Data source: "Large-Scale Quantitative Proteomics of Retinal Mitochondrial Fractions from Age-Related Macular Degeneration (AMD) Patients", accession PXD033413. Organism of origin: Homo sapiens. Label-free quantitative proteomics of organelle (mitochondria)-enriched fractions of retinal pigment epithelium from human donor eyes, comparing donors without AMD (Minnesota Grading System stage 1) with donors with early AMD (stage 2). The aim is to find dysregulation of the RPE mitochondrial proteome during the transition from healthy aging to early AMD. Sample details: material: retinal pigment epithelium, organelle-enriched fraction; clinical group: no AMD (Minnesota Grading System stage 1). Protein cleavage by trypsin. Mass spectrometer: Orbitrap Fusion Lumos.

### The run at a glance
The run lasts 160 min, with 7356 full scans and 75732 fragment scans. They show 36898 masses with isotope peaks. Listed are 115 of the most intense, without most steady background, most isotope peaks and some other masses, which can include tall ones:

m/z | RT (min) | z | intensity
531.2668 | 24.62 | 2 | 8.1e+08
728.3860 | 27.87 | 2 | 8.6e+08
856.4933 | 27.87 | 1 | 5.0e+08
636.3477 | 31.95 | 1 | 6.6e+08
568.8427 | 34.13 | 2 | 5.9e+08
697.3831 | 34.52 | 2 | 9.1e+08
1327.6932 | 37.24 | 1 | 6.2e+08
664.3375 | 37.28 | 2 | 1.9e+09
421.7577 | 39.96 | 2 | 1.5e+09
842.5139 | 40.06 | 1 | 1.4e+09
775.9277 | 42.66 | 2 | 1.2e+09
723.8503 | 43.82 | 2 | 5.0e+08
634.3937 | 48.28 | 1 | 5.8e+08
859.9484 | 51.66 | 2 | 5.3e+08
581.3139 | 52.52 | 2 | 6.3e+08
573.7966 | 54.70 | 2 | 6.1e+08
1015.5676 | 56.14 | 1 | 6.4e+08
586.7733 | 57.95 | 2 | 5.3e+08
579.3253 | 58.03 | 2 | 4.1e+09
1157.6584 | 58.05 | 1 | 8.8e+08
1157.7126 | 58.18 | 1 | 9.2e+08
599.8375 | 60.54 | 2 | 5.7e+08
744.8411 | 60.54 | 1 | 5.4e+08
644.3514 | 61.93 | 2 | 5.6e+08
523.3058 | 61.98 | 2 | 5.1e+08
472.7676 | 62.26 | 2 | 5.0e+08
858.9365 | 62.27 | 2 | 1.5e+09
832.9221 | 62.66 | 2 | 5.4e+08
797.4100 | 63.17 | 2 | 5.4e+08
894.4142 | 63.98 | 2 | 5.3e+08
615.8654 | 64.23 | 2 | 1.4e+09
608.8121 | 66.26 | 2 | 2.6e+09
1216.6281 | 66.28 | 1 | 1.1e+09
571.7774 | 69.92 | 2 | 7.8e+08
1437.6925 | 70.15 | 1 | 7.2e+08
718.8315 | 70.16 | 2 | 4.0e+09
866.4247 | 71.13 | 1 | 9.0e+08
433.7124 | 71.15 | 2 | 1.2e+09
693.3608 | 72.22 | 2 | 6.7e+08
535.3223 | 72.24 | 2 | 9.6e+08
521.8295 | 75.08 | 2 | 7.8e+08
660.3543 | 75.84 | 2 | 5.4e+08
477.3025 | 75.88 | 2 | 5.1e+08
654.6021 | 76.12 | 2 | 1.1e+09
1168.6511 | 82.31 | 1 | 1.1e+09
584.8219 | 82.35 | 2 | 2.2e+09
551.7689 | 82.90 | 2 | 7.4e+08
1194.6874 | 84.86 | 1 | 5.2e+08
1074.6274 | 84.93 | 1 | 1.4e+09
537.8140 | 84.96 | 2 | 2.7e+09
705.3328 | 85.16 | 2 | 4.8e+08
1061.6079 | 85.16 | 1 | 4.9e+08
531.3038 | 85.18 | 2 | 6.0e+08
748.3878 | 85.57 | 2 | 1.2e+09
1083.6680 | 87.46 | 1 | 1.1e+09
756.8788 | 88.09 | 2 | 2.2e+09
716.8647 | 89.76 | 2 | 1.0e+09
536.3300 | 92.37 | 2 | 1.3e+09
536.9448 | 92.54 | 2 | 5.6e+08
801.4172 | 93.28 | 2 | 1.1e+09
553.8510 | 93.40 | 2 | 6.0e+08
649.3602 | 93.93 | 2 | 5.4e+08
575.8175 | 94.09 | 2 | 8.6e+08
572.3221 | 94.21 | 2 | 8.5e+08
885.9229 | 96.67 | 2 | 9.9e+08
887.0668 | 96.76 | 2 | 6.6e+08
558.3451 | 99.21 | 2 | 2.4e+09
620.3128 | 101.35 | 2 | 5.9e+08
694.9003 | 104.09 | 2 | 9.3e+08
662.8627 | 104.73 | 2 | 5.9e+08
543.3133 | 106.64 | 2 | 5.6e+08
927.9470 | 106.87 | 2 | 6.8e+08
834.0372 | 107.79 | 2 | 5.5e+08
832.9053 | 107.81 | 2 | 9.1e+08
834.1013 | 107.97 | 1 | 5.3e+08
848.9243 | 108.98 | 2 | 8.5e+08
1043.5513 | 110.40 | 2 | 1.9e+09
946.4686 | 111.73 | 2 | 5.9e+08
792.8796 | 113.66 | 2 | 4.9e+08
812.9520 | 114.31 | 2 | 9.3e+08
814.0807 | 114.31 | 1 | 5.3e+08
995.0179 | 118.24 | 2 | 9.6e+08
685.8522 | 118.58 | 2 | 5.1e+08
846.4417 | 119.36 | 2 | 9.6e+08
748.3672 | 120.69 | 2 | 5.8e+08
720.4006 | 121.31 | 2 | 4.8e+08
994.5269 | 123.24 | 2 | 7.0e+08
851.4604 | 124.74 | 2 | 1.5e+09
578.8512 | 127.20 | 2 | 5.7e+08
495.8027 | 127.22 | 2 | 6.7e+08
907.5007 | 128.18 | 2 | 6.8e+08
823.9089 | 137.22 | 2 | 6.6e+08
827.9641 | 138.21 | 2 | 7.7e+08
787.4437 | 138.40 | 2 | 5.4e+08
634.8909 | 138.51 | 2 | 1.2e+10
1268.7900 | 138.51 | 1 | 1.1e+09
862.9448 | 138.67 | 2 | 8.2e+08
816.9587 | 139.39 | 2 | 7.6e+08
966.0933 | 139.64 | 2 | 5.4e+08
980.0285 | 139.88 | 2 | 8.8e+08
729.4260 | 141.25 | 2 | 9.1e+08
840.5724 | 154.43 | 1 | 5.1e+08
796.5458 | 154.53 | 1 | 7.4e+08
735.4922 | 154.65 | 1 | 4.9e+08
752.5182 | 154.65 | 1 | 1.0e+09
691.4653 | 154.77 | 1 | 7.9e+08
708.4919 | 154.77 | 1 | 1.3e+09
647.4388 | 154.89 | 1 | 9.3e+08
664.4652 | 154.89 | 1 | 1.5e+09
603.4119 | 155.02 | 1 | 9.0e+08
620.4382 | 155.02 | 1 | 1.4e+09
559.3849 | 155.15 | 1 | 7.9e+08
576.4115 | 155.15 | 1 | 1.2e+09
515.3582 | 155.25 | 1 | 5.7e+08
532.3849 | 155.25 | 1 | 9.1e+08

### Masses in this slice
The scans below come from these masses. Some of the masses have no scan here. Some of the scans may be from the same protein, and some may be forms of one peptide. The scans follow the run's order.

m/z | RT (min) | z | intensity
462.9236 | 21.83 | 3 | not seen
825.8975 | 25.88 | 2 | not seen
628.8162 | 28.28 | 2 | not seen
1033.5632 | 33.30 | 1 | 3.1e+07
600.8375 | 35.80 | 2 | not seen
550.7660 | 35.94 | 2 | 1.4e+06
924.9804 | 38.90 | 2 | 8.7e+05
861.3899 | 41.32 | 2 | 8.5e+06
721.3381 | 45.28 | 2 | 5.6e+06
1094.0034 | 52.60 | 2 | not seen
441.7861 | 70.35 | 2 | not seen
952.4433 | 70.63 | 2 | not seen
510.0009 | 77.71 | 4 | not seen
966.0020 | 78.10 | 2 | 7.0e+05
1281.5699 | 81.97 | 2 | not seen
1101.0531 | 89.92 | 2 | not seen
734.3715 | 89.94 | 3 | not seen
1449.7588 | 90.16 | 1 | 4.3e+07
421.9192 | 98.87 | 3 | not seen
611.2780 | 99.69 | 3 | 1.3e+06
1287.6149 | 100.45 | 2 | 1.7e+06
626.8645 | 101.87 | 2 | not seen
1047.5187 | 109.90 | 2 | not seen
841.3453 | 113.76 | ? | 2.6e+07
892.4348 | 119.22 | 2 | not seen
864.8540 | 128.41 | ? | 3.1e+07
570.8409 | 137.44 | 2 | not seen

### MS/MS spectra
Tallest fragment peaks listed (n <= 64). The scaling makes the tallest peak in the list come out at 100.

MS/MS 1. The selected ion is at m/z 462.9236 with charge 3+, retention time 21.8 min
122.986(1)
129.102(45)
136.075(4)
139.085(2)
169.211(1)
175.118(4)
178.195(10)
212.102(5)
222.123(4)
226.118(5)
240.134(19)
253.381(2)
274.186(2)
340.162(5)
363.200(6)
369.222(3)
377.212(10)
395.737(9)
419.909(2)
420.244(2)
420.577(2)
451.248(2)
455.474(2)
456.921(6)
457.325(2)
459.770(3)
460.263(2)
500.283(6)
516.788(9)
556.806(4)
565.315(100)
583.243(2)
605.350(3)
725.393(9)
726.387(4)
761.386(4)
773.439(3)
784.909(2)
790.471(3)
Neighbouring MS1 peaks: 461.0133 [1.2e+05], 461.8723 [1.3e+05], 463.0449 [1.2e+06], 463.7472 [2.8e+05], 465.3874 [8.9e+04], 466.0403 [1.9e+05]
Fragment assignments: 175.118 -> y1 +R, 369.222 -> y3 +PP, 790.471 -> y7, 395.737 -> y7^2, 459.770 -> y8^2 +Q, 516.788 -> y9^2 +N, 565.315 -> y10^2 +P, 377.212 -> y10^3, 419.909 -> y11^3 +K, 605.350 -> y5-NH3, 773.439 -> y7-NH3, 451.248 -> y8-NH3^2, 556.806 -> y10-NH3^2, 240.134 -> b2-H2O, 226.118 -> b4-H2O^2, 456.921 -> precursor-H2O^3, 212.102 -> internal-PN, 340.162 -> internal-PNQ, 420.244 -> y11^3 13C, 420.577 -> y11^3 13C2
Best hit: EKPNQPAPRPPR (confidence 99%)

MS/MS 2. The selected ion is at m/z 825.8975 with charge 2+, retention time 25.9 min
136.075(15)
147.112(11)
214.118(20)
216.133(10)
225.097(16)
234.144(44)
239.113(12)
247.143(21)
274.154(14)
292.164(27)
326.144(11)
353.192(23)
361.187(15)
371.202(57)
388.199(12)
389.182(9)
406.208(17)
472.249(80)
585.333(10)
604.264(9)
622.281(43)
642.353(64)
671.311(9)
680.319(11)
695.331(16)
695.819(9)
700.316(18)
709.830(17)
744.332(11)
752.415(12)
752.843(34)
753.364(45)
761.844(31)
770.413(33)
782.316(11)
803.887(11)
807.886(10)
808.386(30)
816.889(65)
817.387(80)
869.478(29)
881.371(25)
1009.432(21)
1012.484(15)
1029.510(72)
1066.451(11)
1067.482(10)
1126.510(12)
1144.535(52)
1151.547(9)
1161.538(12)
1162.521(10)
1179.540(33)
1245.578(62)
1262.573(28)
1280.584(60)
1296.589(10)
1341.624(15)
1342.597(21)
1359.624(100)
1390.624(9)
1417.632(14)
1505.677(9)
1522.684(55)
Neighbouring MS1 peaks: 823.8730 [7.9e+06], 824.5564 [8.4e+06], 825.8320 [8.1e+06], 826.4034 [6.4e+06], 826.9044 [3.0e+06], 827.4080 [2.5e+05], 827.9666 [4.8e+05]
Fragment assignments: 147.112 -> y1 +K, 234.144 -> y2 +S, 371.202 -> y3 +H, 472.249 -> y4 +T, 585.333 -> y5 +L, 642.353 -> y6 +G, 770.413 -> y7 +Q, 869.478 -> y8 +V, 1029.510 -> y9 +C(cam), 1144.535 -> y10 +D, 1245.578 -> y11 +T, 1359.624 -> y12 +N, 680.319 -> y12^2, 1522.684 -> y13 +Y, 761.844 -> y13^2, 292.164 -> b2 +KY, 406.208 -> b3 +N, 622.281 -> b5 +TD, 782.316 -> b6 +C(cam), 881.371 -> b7 +V, 1009.432 -> b8 +Q, 1066.451 -> b9 +G, 1179.540 -> b10 +L, 1280.584 -> b11 +T, 1417.632 -> b12 +H, 752.843 -> b13^2 +S, 216.133 -> y2-H2O, 353.192 -> y3-H2O, 1012.484 -> y9-NH3, 1341.624 -> y12-H2O, 1342.597 -> y12-NH3, 671.311 -> y12-H2O^2, 1505.677 -> y13-NH3, 274.154 -> b2-H2O, 388.199 -> b3-H2O, 389.182 -> b3-NH3, 604.264 -> b5-H2O, 1161.538 -> b10-H2O, 1162.521 -> b10-NH3, 1262.573 -> b11-H2O, 700.316 -> b12-H2O^2, 744.332 -> b13-NH3^2, 1151.547 -> a10, 816.889 -> precursor-H2O^2, 817.387 -> precursor-NH3^2, 225.097 -> internal-HS, 239.113 -> internal-TH, 326.144 -> internal-THS, 136.075 -> imm Y
Best hit: KYNTDC(cam)VQGLTHSK (confidence 99%)

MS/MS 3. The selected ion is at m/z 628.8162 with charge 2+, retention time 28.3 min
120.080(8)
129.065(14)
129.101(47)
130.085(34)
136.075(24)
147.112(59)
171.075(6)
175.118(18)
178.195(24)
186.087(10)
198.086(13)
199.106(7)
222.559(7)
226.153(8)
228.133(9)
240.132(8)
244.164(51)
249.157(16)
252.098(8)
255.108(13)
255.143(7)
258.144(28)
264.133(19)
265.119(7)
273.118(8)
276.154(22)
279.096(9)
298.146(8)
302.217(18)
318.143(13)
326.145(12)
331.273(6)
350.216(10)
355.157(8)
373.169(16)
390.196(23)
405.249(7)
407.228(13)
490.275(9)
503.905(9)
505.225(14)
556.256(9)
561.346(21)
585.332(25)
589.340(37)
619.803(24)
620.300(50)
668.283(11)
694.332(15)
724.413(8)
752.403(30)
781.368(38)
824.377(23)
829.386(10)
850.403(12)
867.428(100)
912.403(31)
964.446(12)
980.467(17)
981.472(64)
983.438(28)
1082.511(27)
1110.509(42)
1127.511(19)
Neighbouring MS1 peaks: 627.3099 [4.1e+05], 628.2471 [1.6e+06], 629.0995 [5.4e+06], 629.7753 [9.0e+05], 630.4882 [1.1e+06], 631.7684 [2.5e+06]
Fragment assignments: 147.112 -> y1 +K, 276.154 -> y2 +E, 390.196 -> y3 +N, 505.225 -> y4 +D, 668.283 -> y5 +Y, 824.377 -> y7 +GV, 490.275 -> b4, 589.340 -> b5 +V, 752.403 -> b6 +Y, 867.428 -> b7 +D, 981.472 -> b8 +N, 1110.509 -> b9 +E, 129.101 -> y1-H2O, 130.085 -> y1-NH3, 258.144 -> y2-H2O, 373.169 -> y3-NH3, 1082.511 -> y9-H2O, 850.403 -> b7-NH3, 964.446 -> b8-NH3, 561.346 -> a5, 724.413 -> a6, 619.803 -> precursor-H2O^2, 620.300 -> precursor-NH3^2, 279.096 -> internal-YD, 136.075 -> imm Y
Best hit: RLYGVYDNEK (confidence 99%)

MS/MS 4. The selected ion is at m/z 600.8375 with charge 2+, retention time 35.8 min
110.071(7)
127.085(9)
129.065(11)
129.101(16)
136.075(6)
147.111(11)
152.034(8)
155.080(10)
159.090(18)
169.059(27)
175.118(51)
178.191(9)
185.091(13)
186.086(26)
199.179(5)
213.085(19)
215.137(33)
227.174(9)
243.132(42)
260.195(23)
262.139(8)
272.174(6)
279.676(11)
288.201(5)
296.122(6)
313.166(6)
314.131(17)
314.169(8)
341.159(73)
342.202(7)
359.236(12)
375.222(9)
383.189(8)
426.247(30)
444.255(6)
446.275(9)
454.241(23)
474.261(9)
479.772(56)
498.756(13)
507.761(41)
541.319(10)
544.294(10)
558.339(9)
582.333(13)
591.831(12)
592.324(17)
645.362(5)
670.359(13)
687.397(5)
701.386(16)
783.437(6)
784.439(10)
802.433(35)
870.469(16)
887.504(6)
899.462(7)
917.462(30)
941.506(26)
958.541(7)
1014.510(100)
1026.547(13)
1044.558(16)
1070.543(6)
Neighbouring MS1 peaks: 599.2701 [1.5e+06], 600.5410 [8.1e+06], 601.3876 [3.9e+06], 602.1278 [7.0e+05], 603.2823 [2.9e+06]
Fragment assignments: 175.118 -> y1 +R, 558.339 -> y4 +NLR, 687.397 -> y5 +E, 887.504 -> y7 +SI, 444.255 -> y7^2, 958.541 -> y8 +A, 479.772 -> y8^2, 544.294 -> y9^2 +E, 243.132 -> b2 +LE, 314.169 -> b3 +A, 1026.547 -> b9, 541.319 -> y4-NH3, 670.359 -> y5-NH3, 783.437 -> y6-NH3, 941.506 -> y8-NH3, 1070.543 -> y9-NH3, 383.189 -> b4-H2O, 215.137 -> a2, 591.831 -> precursor-H2O^2, 592.324 -> precursor-NH3^2
Best hit: LEASIENLRR (confidence 99%)
Probably mixed in: GQPDTVQDALR/2 at m/z 600.30, with 186.086 -> b2, 288.201 -> y2, 359.236 -> y3, 701.386 -> y6, 802.433 -> y7, 917.462 -> y8, 1014.510 -> y9

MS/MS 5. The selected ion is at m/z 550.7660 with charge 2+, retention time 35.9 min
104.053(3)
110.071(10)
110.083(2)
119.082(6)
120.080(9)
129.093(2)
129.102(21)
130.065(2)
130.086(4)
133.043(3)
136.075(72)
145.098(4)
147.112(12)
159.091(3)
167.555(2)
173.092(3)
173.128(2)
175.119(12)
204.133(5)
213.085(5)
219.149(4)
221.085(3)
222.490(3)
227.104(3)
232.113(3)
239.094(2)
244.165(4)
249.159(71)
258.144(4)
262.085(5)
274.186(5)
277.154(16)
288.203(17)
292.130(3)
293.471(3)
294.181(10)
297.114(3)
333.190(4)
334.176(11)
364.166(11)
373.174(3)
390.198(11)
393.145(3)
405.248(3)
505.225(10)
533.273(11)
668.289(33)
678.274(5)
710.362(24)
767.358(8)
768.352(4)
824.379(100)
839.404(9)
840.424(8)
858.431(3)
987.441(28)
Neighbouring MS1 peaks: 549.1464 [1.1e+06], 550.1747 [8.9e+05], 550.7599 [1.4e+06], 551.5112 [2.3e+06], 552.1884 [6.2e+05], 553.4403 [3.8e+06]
Compared with scan 3, the neutral mass is about 156.10 Da lighter. Shared peaks include that scan's y1, y3, y4, y5 and y7. Shifted by that mass: scan 3's b4 to 334.176 (b3 here).
Fragment assignments: 147.112 -> y1 +K, 390.198 -> y3 +NE, 505.225 -> y4 +D, 668.289 -> y5 +Y, 767.358 -> y6 +V, 824.379 -> y7 +G, 987.441 -> y8 +Y, 277.154 -> b2 +LY, 334.176 -> b3 +G, 129.102 -> y1-H2O, 130.086 -> y1-NH3, 258.144 -> y2-H2O, 373.174 -> y3-NH3, 249.159 -> a2, 136.075 -> imm Y
Best hit: LYGVYDNEK (confidence 99%)

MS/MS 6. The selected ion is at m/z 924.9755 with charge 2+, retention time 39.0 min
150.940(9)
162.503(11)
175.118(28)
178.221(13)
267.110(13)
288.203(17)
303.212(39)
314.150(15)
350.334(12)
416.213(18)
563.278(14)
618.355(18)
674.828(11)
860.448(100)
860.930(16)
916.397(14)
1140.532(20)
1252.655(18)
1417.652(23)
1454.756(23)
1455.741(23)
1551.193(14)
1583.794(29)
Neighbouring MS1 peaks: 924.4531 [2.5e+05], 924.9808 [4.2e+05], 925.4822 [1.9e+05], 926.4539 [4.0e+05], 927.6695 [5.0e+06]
Fragment assignments: 175.118 -> y1 +R, 303.212 -> y2 +K, 618.355 -> y5 +SLD, 1252.655 -> y11, 1454.756 -> y13 +TT, 1583.794 -> y14 +E, 860.930 -> y15^2 +H
Best hit: KHETTASFLTDSLDKR (confidence 90%)

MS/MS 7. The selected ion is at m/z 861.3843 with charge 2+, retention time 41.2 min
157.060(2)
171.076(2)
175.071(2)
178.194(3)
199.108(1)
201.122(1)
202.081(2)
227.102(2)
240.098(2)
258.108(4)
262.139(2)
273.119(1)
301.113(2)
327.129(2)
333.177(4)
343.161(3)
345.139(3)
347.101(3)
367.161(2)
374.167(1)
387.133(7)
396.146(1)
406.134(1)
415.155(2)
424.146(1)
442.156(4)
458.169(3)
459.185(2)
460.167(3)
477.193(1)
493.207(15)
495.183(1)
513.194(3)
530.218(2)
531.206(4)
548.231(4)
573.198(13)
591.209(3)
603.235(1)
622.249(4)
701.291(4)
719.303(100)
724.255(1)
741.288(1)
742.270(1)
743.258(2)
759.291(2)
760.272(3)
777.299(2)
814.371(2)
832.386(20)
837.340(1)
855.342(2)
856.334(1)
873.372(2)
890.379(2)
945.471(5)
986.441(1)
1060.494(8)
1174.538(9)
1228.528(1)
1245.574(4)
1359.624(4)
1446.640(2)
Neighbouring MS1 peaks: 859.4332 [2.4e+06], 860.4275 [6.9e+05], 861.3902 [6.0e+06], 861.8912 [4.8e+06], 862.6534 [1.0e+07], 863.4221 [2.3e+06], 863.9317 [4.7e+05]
Fragment assignments: 262.139 -> y2 +DK, 333.177 -> y3 +A, 493.207 -> y4 +C(cam), 622.249 -> y5 +E, 719.303 -> y6 +P, 832.386 -> y7 +I, 945.471 -> y8 +I, 1060.494 -> y9 +D, 1174.538 -> y10 +N, 1245.574 -> y11 +A, 1359.624 -> y12 +N, 1446.640 -> y13 +S, 175.071 -> b2 +SS, 477.193 -> b5 +TSN, 548.231 -> b6 +A, 777.299 -> b8 +ND, 890.379 -> b9 +I, 701.291 -> y6-H2O, 814.371 -> y7-H2O, 157.060 -> b2-H2O, 258.108 -> b3-H2O, 345.139 -> b4-H2O, 459.185 -> b5-H2O, 460.167 -> b5-NH3, 530.218 -> b6-H2O, 531.206 -> b6-NH3, 759.291 -> b8-H2O, 760.272 -> b8-NH3, 986.441 -> b10-NH3, 199.108 -> internal-PE-CO, 202.081 -> internal-SN, 227.102 -> internal-PE, 273.119 -> internal-SNA, 301.113 -> internal-AND, 343.161 -> internal-NDI, 347.101 -> internal-C(cam)AD, 374.167 -> internal-TSNA, 387.133 -> internal-PEC(cam), 415.155 -> internal-NAND, 458.169 -> internal-PEC(cam)A, 573.198 -> internal-PEC(cam)AD
Best hit: SSTSNANDIIPEC(cam)ADK (confidence 99%)

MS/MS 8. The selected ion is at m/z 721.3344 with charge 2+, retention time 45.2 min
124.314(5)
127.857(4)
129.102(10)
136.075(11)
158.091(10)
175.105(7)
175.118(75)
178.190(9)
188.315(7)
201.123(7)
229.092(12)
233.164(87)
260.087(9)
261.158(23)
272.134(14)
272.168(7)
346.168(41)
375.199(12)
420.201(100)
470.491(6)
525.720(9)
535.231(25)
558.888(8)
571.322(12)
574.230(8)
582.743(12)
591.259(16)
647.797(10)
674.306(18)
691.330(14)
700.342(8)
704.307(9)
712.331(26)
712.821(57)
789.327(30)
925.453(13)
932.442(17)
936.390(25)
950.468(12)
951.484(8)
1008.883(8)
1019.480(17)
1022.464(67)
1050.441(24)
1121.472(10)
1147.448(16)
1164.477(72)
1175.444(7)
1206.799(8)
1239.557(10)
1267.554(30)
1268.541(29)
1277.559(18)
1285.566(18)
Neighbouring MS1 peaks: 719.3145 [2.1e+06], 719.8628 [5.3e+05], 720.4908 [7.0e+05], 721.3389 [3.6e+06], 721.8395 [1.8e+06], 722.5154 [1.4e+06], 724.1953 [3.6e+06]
Fragment assignments: 175.118 -> y1 +R, 420.201 -> y3 +MN, 535.231 -> y4 +D, 691.330 -> y5 +R, 346.168 -> y5^2, 591.259 -> y9^2, 647.797 -> y10^2 +L, 261.158 -> b2 +FL, 375.199 -> b3 +N, 1022.464 -> b8, 1267.554 -> b10 +MN, 158.091 -> y1-NH3, 272.134 -> y2-NH3, 674.306 -> y5-NH3, 789.327 -> y6-NH3, 936.390 -> y7-NH3, 1050.441 -> y8-NH3, 525.720 -> y8-NH3^2, 1164.477 -> y9-NH3, 582.743 -> y9-NH3^2, 1277.559 -> y10-NH3, 233.164 -> a2, 1239.557 -> a10, 712.331 -> precursor-H2O^2, 712.821 -> precursor-NH3^2, 229.092 -> internal-NN
Best hit: FLNNFDRDMNR (confidence 99%)

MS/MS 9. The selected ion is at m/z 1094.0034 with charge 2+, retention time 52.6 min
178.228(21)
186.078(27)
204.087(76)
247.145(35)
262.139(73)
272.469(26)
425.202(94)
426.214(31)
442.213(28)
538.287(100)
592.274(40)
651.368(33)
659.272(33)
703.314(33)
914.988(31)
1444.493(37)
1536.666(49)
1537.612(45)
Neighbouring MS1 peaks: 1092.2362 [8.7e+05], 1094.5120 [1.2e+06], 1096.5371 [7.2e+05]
Fragment assignments: 262.139 -> y2 +DK, 425.202 -> y3 +Y, 538.287 -> y4 +L, 651.368 -> y5 +I, 592.274 -> b5, 703.314 -> b13^2, 659.272 -> b12-NH3^2
Best hit: KGQYDGQEAQNDAMILYDK (confidence 90%)

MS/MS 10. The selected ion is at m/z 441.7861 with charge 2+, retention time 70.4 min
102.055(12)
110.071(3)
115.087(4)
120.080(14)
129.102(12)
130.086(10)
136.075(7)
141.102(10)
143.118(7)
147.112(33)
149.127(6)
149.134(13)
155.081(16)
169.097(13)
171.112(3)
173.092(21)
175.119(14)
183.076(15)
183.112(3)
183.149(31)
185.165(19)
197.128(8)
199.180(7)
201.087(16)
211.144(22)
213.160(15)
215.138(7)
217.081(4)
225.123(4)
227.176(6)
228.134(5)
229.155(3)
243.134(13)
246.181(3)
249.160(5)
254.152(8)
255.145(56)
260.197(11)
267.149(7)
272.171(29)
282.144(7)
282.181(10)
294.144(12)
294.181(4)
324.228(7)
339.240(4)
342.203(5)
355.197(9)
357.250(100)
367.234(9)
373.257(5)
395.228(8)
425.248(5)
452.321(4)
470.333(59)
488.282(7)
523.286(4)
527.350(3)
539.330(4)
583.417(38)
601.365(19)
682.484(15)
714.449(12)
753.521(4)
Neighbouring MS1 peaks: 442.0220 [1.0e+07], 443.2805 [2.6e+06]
Fragment assignments: 147.112 -> y1 +K, 260.197 -> y2 +I, 357.250 -> y3 +P, 470.333 -> y4 +L, 583.417 -> y5 +I, 682.484 -> y6 +V, 753.521 -> y7 +A, 201.087 -> b2 +EA, 129.102 -> y1-H2O, 130.086 -> y1-NH3, 339.240 -> y3-H2O, 452.321 -> y4-H2O, 183.076 -> b2-H2O, 282.144 -> b3-H2O, 395.228 -> b4-H2O, 102.055 -> a1, 173.092 -> a2, 143.118 -> internal-AV-CO, 171.112 -> internal-AV, 183.149 -> internal-LP-CO, 185.165 -> internal-VI-CO, 199.180 -> internal-IL-CO, 211.144 -> internal-LP, 213.160 -> internal-VI, 227.176 -> internal-IL, 324.228 -> internal-ILP
Best hit: EAVILPIK (confidence 99%)

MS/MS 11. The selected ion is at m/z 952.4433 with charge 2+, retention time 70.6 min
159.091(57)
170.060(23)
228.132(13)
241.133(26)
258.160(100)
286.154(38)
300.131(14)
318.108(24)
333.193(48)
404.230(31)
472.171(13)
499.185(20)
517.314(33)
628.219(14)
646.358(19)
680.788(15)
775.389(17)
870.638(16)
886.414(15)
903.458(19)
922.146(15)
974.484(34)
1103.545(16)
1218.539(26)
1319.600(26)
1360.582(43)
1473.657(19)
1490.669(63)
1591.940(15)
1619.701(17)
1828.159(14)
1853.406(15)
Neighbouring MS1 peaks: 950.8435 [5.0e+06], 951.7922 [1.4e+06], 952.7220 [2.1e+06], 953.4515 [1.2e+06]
Fragment assignments: 333.193 -> y2 +WK, 404.230 -> y3 +A, 517.314 -> y4 +L, 646.358 -> y5 +E, 775.389 -> y6 +E, 903.458 -> y7 +Q, 974.484 -> y8 +A, 1103.545 -> y9 +E, 1319.600 -> y11 +TD, 1490.669 -> y13 +GN, 286.154 -> b2 +WV, 886.414 -> y7-NH3, 1473.657 -> y13-NH3, 258.160 -> a2, 228.132 -> internal-VQ, 300.131 -> internal-QGN, 159.091 -> imm W
Best hit: WVQGNTDEAQEELAWK (confidence 99%)

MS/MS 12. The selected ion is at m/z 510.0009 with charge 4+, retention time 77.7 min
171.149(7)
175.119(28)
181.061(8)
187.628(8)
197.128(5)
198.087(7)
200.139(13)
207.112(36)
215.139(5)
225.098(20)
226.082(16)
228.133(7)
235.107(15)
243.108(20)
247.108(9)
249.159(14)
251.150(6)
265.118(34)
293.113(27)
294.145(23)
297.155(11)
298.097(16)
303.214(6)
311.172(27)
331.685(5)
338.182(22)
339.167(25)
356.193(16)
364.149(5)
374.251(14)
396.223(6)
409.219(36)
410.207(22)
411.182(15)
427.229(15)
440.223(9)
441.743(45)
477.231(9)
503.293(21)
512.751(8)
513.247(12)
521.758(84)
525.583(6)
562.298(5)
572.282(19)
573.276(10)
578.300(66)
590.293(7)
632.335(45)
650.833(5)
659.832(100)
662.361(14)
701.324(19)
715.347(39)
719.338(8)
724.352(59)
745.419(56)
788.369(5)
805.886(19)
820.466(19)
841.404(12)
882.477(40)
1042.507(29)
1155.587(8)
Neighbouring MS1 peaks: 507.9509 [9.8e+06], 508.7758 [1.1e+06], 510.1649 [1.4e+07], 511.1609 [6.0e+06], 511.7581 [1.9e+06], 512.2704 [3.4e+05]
Fragment assignments: 175.119 -> y1 +R, 303.214 -> y2 +K, 374.251 -> y3 +A, 187.628 -> y3^2, 503.293 -> y4 +E, 632.335 -> y5 +E, 745.419 -> y6 +L, 882.477 -> y7 +H, 441.743 -> y7^2, 1042.507 -> y8 +C(cam), 521.758 -> y8^2, 1155.587 -> y9 +L, 578.300 -> y9^2, 659.832 -> y10^2 +Y, 440.223 -> y10^3, 724.352 -> y11^2 +E, 805.886 -> y12^2 +Y, 841.404 -> y13^2 +A, 243.108 -> b2 +QN, 356.193 -> b3 +I, 427.229 -> b4 +A, 590.293 -> b5 +Y, 719.338 -> b6 +E, 512.751 -> y8-H2O^2, 513.247 -> y8-NH3^2, 650.833 -> y10-H2O^2, 715.347 -> y11-H2O^2, 225.098 -> b2-H2O, 226.082 -> b2-NH3, 338.182 -> b3-H2O, 339.167 -> b3-NH3, 409.219 -> b4-H2O, 410.207 -> b4-NH3, 572.282 -> b5-H2O, 701.324 -> b6-H2O, 562.298 -> a5, 200.139 -> internal-AK, 207.112 -> internal-AY-CO, 228.133 -> internal-NI, 235.107 -> internal-AY, 251.150 -> internal-HL, 265.118 -> internal-YE-CO, 293.113 -> internal-YE, 298.097 -> internal-C(cam)H, 364.149 -> internal-AYE, 411.182 -> internal-LC(cam)H, 477.231 -> internal-IAYE
Best hit: QNIAYEYLC(cam)HLEEAKR (confidence 99%)

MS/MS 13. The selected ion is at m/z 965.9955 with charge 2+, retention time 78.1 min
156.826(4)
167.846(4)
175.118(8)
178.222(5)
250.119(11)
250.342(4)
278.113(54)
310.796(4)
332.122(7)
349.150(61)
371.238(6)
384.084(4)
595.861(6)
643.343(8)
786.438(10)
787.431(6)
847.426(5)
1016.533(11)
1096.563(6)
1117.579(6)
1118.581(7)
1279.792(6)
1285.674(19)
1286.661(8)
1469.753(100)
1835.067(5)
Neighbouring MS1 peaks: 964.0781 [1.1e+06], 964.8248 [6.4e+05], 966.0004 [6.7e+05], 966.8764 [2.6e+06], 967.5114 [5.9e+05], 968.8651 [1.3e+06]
Fragment assignments: 175.118 -> y1 +R, 371.238 -> y3 +PV, 786.438 -> y8, 1016.533 -> y10 +TE, 1117.579 -> y11 +T, 1285.674 -> y13 +PA, 643.343 -> y13^2, 1469.753 -> y15 +PS, 278.113 -> b2 +NY, 349.150 -> b3 +A, 332.122 -> b3-NH3, 250.119 -> a2, 1118.581 -> y11 13C
Best hit: NYALPSPATTEGGSLTPVR (confidence 99%)

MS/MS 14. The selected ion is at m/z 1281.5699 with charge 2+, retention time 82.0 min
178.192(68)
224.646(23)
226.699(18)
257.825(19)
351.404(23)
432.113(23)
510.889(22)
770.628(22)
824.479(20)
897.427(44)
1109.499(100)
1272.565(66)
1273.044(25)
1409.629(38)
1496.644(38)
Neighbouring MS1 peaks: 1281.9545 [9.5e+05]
Fragment assignments: 897.427 -> y7, 1109.499 -> y9 +PD, 1272.565 -> y10 +Y, 1409.629 -> y11 +H, 1496.644 -> y12 +S, 1273.044 -> precursor-NH3^2
Best hit: LC(cam)DFGSATTISHYPDYSWSAQR (confidence 60%); alternatively something unlisted (confidence 40%)

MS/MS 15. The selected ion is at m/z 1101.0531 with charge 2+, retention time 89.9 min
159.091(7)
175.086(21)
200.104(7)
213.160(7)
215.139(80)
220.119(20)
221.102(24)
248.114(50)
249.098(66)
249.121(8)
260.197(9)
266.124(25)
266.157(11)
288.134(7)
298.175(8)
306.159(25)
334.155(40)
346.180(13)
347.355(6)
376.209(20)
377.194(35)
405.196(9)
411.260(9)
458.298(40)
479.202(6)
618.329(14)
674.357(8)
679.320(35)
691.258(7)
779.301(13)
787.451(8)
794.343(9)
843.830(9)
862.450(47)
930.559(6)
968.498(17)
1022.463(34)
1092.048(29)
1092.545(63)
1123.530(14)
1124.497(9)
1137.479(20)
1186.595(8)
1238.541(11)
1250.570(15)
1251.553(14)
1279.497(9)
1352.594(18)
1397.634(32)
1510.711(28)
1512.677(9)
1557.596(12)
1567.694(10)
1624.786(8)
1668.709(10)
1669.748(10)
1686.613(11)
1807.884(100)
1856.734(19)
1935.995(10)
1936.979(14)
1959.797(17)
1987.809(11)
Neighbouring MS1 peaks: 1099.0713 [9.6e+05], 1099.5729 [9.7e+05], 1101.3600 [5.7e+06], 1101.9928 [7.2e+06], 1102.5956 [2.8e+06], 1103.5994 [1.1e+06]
Fragment assignments: 479.202 -> y4, 679.320 -> y6 +SL, 794.343 -> y7 +D, 1022.463 -> y9 +EV, 1137.479 -> y10 +D, 1250.570 -> y11 +I, 1397.634 -> y12 +F, 1510.711 -> y13 +I, 1807.884 -> y16 +PSI, 1935.995 -> y17 +K, 968.498 -> y17^2, 266.124 -> b2 +QH, 248.114 -> b2-H2O, 249.098 -> b2-NH3, 376.209 -> b3-H2O, 377.194 -> b3-NH3, 674.357 -> b6-NH3, 787.451 -> b7-NH3, 1092.048 -> precursor-H2O^2, 1092.545 -> precursor-NH3^2, 298.175 -> internal-PSI, 411.260 -> internal-PSII
Best hit: QHKPSIIFIDEVDSLC(cam)GSR (confidence 99%)

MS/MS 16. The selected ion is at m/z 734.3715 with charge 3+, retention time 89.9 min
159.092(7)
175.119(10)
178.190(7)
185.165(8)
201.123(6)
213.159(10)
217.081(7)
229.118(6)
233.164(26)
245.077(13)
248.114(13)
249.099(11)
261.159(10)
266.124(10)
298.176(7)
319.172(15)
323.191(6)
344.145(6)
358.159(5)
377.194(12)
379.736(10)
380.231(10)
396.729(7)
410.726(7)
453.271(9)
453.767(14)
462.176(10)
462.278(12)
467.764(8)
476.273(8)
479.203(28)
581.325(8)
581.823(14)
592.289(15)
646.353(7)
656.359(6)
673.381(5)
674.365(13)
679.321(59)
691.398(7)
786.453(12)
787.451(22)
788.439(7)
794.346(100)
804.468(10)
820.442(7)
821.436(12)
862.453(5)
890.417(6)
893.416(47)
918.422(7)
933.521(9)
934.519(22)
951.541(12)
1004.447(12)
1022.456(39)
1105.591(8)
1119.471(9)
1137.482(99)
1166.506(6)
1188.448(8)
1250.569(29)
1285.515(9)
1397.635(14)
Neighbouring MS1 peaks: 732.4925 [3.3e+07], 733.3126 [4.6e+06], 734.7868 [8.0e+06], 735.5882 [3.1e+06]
Same neutral mass as scan 15, in a different charge state and at about the same time. The peaks in common include scan 15's b2, y4, y6, y7, y9, y10, y11 and y12.
Fragment assignments: 175.119 -> y1 +R, 319.172 -> y3 +GS, 479.203 -> y4 +C(cam), 592.289 -> y5 +L, 679.321 -> y6 +S, 794.346 -> y7 +D, 893.416 -> y8 +V, 1022.456 -> y9 +E, 1137.482 -> y10 +D, 1250.569 -> y11 +I, 1397.635 -> y12 +F, 266.124 -> b2 +QH, 804.468 -> b7, 951.541 -> b8 +F, 476.273 -> b8^2, 462.176 -> y4-NH3, 1004.447 -> y9-H2O, 1119.471 -> y10-H2O, 248.114 -> b2-H2O, 249.099 -> b2-NH3, 377.194 -> b3-NH3, 673.381 -> b6-H2O, 674.365 -> b6-NH3, 787.451 -> b7-NH3, 933.521 -> b8-H2O, 934.519 -> b8-NH3, 467.764 -> b8-NH3^2, 581.325 -> b10-H2O^2, 581.823 -> b10-NH3^2, 201.123 -> internal-SI, 217.081 -> internal-DE-CO, 229.118 -> internal-ID, 233.164 -> internal-IF-CO, 245.077 -> internal-DE, 261.159 -> internal-IF, 298.176 -> internal-PSI, 344.145 -> internal-DEV, 358.159 -> internal-IDE
Best hit: QHKPSIIFIDEVDSLC(cam)GSR (confidence 99%)

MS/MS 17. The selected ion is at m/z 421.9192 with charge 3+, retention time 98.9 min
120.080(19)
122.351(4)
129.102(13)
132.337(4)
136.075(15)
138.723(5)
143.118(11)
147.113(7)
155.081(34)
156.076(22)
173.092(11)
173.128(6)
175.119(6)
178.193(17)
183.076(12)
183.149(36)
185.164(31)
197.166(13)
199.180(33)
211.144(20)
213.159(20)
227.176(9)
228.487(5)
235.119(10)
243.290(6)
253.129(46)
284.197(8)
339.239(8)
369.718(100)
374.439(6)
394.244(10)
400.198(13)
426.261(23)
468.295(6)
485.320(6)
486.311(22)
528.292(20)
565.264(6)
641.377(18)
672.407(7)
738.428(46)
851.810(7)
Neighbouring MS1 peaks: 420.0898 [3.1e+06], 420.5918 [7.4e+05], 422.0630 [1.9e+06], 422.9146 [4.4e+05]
Against scan 10, the neutral mass is about 381.18 Da heavier. Shifted by that mass: scan 10's y1 to 528.292 (y4 here), y2 to 641.377 (y5 here), y3 to 738.428 (y6 here).
Fragment assignments: 156.076 -> y1 +H, 253.129 -> y2 +P, 400.198 -> y3 +F, 528.292 -> y4 +K, 641.377 -> y5 +I, 738.428 -> y6 +P, 369.718 -> y6^2, 426.261 -> y7^2 +L, 235.119 -> y2-H2O, 183.076 -> b2-H2O, 173.092 -> a2, 183.149 -> internal-LP-CO, 185.164 -> internal-VI-CO, 199.180 -> internal-IL-CO, 211.144 -> internal-LP, 213.159 -> internal-VI, 227.176 -> internal-IL, 284.197 -> internal-AVI, 339.239 -> internal-PIK, 120.080 -> imm F
Best hit: EAVILPIKFPH (confidence 99%)

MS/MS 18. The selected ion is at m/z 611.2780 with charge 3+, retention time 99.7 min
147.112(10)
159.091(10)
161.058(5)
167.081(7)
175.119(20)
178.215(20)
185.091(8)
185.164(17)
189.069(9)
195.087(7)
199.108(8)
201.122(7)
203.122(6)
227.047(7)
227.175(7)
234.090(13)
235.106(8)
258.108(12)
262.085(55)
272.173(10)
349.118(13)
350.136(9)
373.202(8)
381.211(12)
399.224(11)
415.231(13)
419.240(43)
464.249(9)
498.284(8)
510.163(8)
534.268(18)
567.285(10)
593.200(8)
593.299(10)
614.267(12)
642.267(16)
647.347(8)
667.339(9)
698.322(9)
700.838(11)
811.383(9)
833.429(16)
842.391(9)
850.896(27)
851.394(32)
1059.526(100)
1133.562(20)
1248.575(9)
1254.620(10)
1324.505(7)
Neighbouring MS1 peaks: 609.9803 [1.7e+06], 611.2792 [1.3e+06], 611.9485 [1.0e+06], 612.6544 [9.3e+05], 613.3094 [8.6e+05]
Fragment assignments: 175.119 -> y1 +R, 272.173 -> y2 +P, 419.240 -> y3 +F, 534.268 -> y4 +D, 647.347 -> y5 +L, 833.429 -> y6 +W, 1059.526 -> y8 +PE, 700.838 -> y11^2 +FGH, 850.896 -> y14^2 +GNE, 189.069 -> b2 +MG, 159.091 -> imm W, 851.394 -> y14^2 13C
Best hit: MGNEFGHPEWLDFPR (confidence 99%)

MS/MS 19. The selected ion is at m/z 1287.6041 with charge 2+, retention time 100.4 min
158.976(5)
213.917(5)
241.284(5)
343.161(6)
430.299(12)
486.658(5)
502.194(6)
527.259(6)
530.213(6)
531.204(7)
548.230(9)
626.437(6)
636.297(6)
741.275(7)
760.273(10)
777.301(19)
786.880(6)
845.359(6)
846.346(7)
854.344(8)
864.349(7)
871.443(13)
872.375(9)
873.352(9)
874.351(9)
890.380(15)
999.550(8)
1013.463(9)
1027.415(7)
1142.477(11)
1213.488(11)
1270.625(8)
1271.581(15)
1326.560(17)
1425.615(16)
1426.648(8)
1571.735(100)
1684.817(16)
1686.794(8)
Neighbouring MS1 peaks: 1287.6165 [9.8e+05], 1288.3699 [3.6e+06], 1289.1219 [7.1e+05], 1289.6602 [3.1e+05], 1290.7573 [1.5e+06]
Compared with scan 7, the neutral mass is about 852.44 Da heavier. Recurring here: that scan's b6, b8 and b9. Moved by the same mass: that scan's y6 to 1571.735 (y13 here), y7 to 1684.817 (y14 here).
Fragment assignments: 430.299 -> y4, 871.443 -> y7 +YYD, 999.550 -> y8 +K, 1571.735 -> y13, 1684.817 -> y14 +I, 548.230 -> b6, 777.301 -> b8 +ND, 890.380 -> b9 +I, 530.213 -> b6-H2O, 531.204 -> b6-NH3, 760.273 -> b8-NH3, 872.375 -> b9-H2O, 873.352 -> b9-NH3, 343.161 -> internal-NDI, 874.351 -> b9-NH3 13C
Best hit: SSTSNANDIIPEC(cam)ADKYYDALVK (confidence 90%)

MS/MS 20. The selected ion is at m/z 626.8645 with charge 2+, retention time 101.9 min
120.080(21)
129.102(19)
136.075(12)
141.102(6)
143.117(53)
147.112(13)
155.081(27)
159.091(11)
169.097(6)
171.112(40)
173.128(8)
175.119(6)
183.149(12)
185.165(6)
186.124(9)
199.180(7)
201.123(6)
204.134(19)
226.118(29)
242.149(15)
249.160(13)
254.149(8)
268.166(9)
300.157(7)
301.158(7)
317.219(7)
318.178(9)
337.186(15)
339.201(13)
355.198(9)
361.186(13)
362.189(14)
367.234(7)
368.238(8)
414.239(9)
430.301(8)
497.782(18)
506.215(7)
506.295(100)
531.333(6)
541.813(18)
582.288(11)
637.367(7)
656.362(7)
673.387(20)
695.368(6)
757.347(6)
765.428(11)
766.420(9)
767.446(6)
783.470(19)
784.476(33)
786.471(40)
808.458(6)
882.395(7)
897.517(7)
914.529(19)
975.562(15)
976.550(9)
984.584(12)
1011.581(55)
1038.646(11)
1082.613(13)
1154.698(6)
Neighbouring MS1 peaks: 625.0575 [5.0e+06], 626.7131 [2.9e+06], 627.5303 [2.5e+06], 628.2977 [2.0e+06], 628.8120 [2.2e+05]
Fragment assignments: 147.112 -> y1 +K, 204.134 -> y2 +G, 317.219 -> y3 +L, 430.301 -> y4 +L, 673.387 -> y6 +QD, 786.471 -> y7 +I, 914.529 -> y8 +Q, 1011.581 -> y9 +P, 506.295 -> y9^2, 1082.613 -> y10 +A, 541.813 -> y10^2, 171.112 -> b2 +GI, 242.149 -> b3 +A, 339.201 -> b4 +P, 129.102 -> y1-H2O, 186.124 -> y2-H2O, 656.362 -> y6-NH3, 497.782 -> y9-NH3^2, 143.117 -> a2, 141.102 -> internal-AP-CO, 169.097 -> internal-AP, 226.118 -> internal-PQ, 582.288 -> internal-PQIQD, 695.368 -> internal-PQIQDL
Best hit: GIAPQIQDLLGK (confidence 99%)

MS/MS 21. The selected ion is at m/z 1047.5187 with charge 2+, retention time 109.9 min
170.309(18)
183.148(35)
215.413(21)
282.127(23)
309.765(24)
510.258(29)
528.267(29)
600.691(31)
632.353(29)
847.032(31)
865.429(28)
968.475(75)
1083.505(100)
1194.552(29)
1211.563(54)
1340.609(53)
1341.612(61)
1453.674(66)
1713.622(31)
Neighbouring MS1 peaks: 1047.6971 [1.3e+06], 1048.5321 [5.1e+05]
Fragment assignments: 968.475 -> y10, 1083.505 -> y11 +N(deam), 1211.563 -> y12 +Q, 1340.609 -> y13 +E, 1453.674 -> y14 +L, 528.267 -> b5, 1194.552 -> y12-NH3, 510.258 -> b5-H2O, 1341.612 -> y13 13C
Best hit: SPITELLEQN(deam)GGYGSATLSR (confidence 90%)

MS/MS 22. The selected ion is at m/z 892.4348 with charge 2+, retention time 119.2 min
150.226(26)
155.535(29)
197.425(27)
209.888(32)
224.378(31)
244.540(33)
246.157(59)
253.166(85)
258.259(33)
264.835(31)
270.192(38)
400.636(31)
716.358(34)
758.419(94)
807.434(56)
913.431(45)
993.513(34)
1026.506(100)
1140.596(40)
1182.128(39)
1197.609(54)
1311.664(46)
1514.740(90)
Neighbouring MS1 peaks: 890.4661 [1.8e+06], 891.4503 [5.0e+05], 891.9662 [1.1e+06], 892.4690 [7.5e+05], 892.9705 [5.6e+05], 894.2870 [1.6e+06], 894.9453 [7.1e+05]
Fragment assignments: 807.434 -> y6, 993.513 -> y7 +W, 1140.596 -> y8 +F, 1197.609 -> y9 +G, 1311.664 -> y10 +N, 270.192 -> y2-H2O
Best hit: LTEENGFWYLDQIR (confidence 90%)

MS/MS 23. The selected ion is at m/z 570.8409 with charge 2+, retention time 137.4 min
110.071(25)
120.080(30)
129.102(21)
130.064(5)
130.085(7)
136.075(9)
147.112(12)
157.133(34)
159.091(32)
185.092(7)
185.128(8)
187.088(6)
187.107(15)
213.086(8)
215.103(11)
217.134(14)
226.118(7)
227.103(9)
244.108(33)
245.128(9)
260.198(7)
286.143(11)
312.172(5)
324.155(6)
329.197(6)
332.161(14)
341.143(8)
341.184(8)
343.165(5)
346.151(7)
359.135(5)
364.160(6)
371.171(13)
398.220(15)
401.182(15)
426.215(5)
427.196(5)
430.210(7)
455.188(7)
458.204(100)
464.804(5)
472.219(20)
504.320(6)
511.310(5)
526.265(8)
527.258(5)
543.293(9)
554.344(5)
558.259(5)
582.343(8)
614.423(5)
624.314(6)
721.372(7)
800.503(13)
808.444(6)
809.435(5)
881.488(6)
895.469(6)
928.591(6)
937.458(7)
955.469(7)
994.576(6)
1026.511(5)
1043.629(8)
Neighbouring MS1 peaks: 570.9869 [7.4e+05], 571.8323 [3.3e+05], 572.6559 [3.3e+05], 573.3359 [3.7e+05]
Fragment assignments: 147.112 -> y1 +K, 260.198 -> y2 +L, 614.423 -> y5 +IQL, 800.503 -> y6 +W, 928.591 -> y7 +K, 464.804 -> y7^2, 1043.629 -> y8 +D, 213.086 -> b2 +PD, 341.184 -> b3 +K, 527.258 -> b4 +W, 881.488 -> b7 +IQL, 994.576 -> b8 +L, 129.102 -> y1-H2O, 130.085 -> y1-NH3, 324.155 -> b3-NH3, 185.092 -> a2, 159.091 -> imm W
Best hit: PDKWIQLLK (confidence 99%)

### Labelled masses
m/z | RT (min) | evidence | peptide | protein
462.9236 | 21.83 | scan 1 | EKPNQPAPRPPR | UBXN6
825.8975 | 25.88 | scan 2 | KYNTDC(cam)VQGLTHSK | ATP1A3
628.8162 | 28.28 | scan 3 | RLYGVYDNEK | PLD5
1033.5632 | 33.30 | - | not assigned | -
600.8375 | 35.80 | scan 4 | LEASIENLRR | IQGAP2
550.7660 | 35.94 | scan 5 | LYGVYDNEK | PLD5
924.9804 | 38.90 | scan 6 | KHETTASFLTDSLDKR | AKAP10
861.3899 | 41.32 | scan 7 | SSTSNANDIIPEC(cam)ADK | IQGAP2
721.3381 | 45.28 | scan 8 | FLNNFDRDMNR | GBE1
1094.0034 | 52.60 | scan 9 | KGQYDGQEAQNDAMILYDK | AKAP10
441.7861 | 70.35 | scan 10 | EAVILPIK | VPS4A (or a close relative)
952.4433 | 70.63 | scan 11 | WVQGNTDEAQEELAWK | AKAP10
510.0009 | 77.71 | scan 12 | QNIAYEYLC(cam)HLEEAKR | IQGAP2
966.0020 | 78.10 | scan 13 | NYALPSPATTEGGSLTPVR | RPTOR
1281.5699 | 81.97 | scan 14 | LC(cam)DFGSATTISHYPDYSWSAQR (uncertain) | GAK, if the peptide is right
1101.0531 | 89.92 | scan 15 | QHKPSIIFIDEVDSLC(cam)GSR | VPS4A
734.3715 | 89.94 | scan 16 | QHKPSIIFIDEVDSLC(cam)GSR | VPS4A
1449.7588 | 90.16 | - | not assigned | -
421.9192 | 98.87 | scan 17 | EAVILPIKFPH | VPS4A (or a close relative)
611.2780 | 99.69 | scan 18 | MGNEFGHPEWLDFPR | GBE1
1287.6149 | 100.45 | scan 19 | SSTSNANDIIPEC(cam)ADKYYDALVK | IQGAP2
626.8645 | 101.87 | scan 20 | GIAPQIQDLLGK | IQGAP2
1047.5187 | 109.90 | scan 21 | SPITELLEQN(deam)GGYGSATLSR | GAK
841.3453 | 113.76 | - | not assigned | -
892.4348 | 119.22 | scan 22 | LTEENGFWYLDQIR | NAT1
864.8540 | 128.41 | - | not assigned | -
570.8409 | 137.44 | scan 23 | PDKWIQLLK | GBE1

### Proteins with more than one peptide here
- Scans 3 and 5: 2 peptides of Inactive phospholipase D5 (PLD5, Q8N7P1). These scans cover residues 286-295 of its 536 residues.
- Scans 4, 7, 12, 19 and 20: 5 peptides of Ras GTPase-activating-like protein IQGAP2 (IQGAP2, Q13576). These scans cover residues 34-49, 160-171, 563-585 and 1044-1053 of its 1575 residues.
- Scans 6, 9 and 11: 3 peptides of A-kinase anchor protein 10, mitochondrial (AKAP10, O43572). These scans cover residues 191-206, 423-441 and 622-637 of its 662 residues.
- Scans 8, 18 and 23: 3 peptides of 1,4-alpha-glucan-branching enzyme (GBE1, Q04446). These scans cover residues 440-448, 539-553 and 579-589 of its 702 residues.
- Scans 10, 15, 16 and 17: 3 peptides of Vacuolar protein sorting-associated protein 4A (VPS4A, Q9UN37). These scans cover residues 141-151 and 218-236 of its 437 residues. 2 of the peptides could also come from a close relative.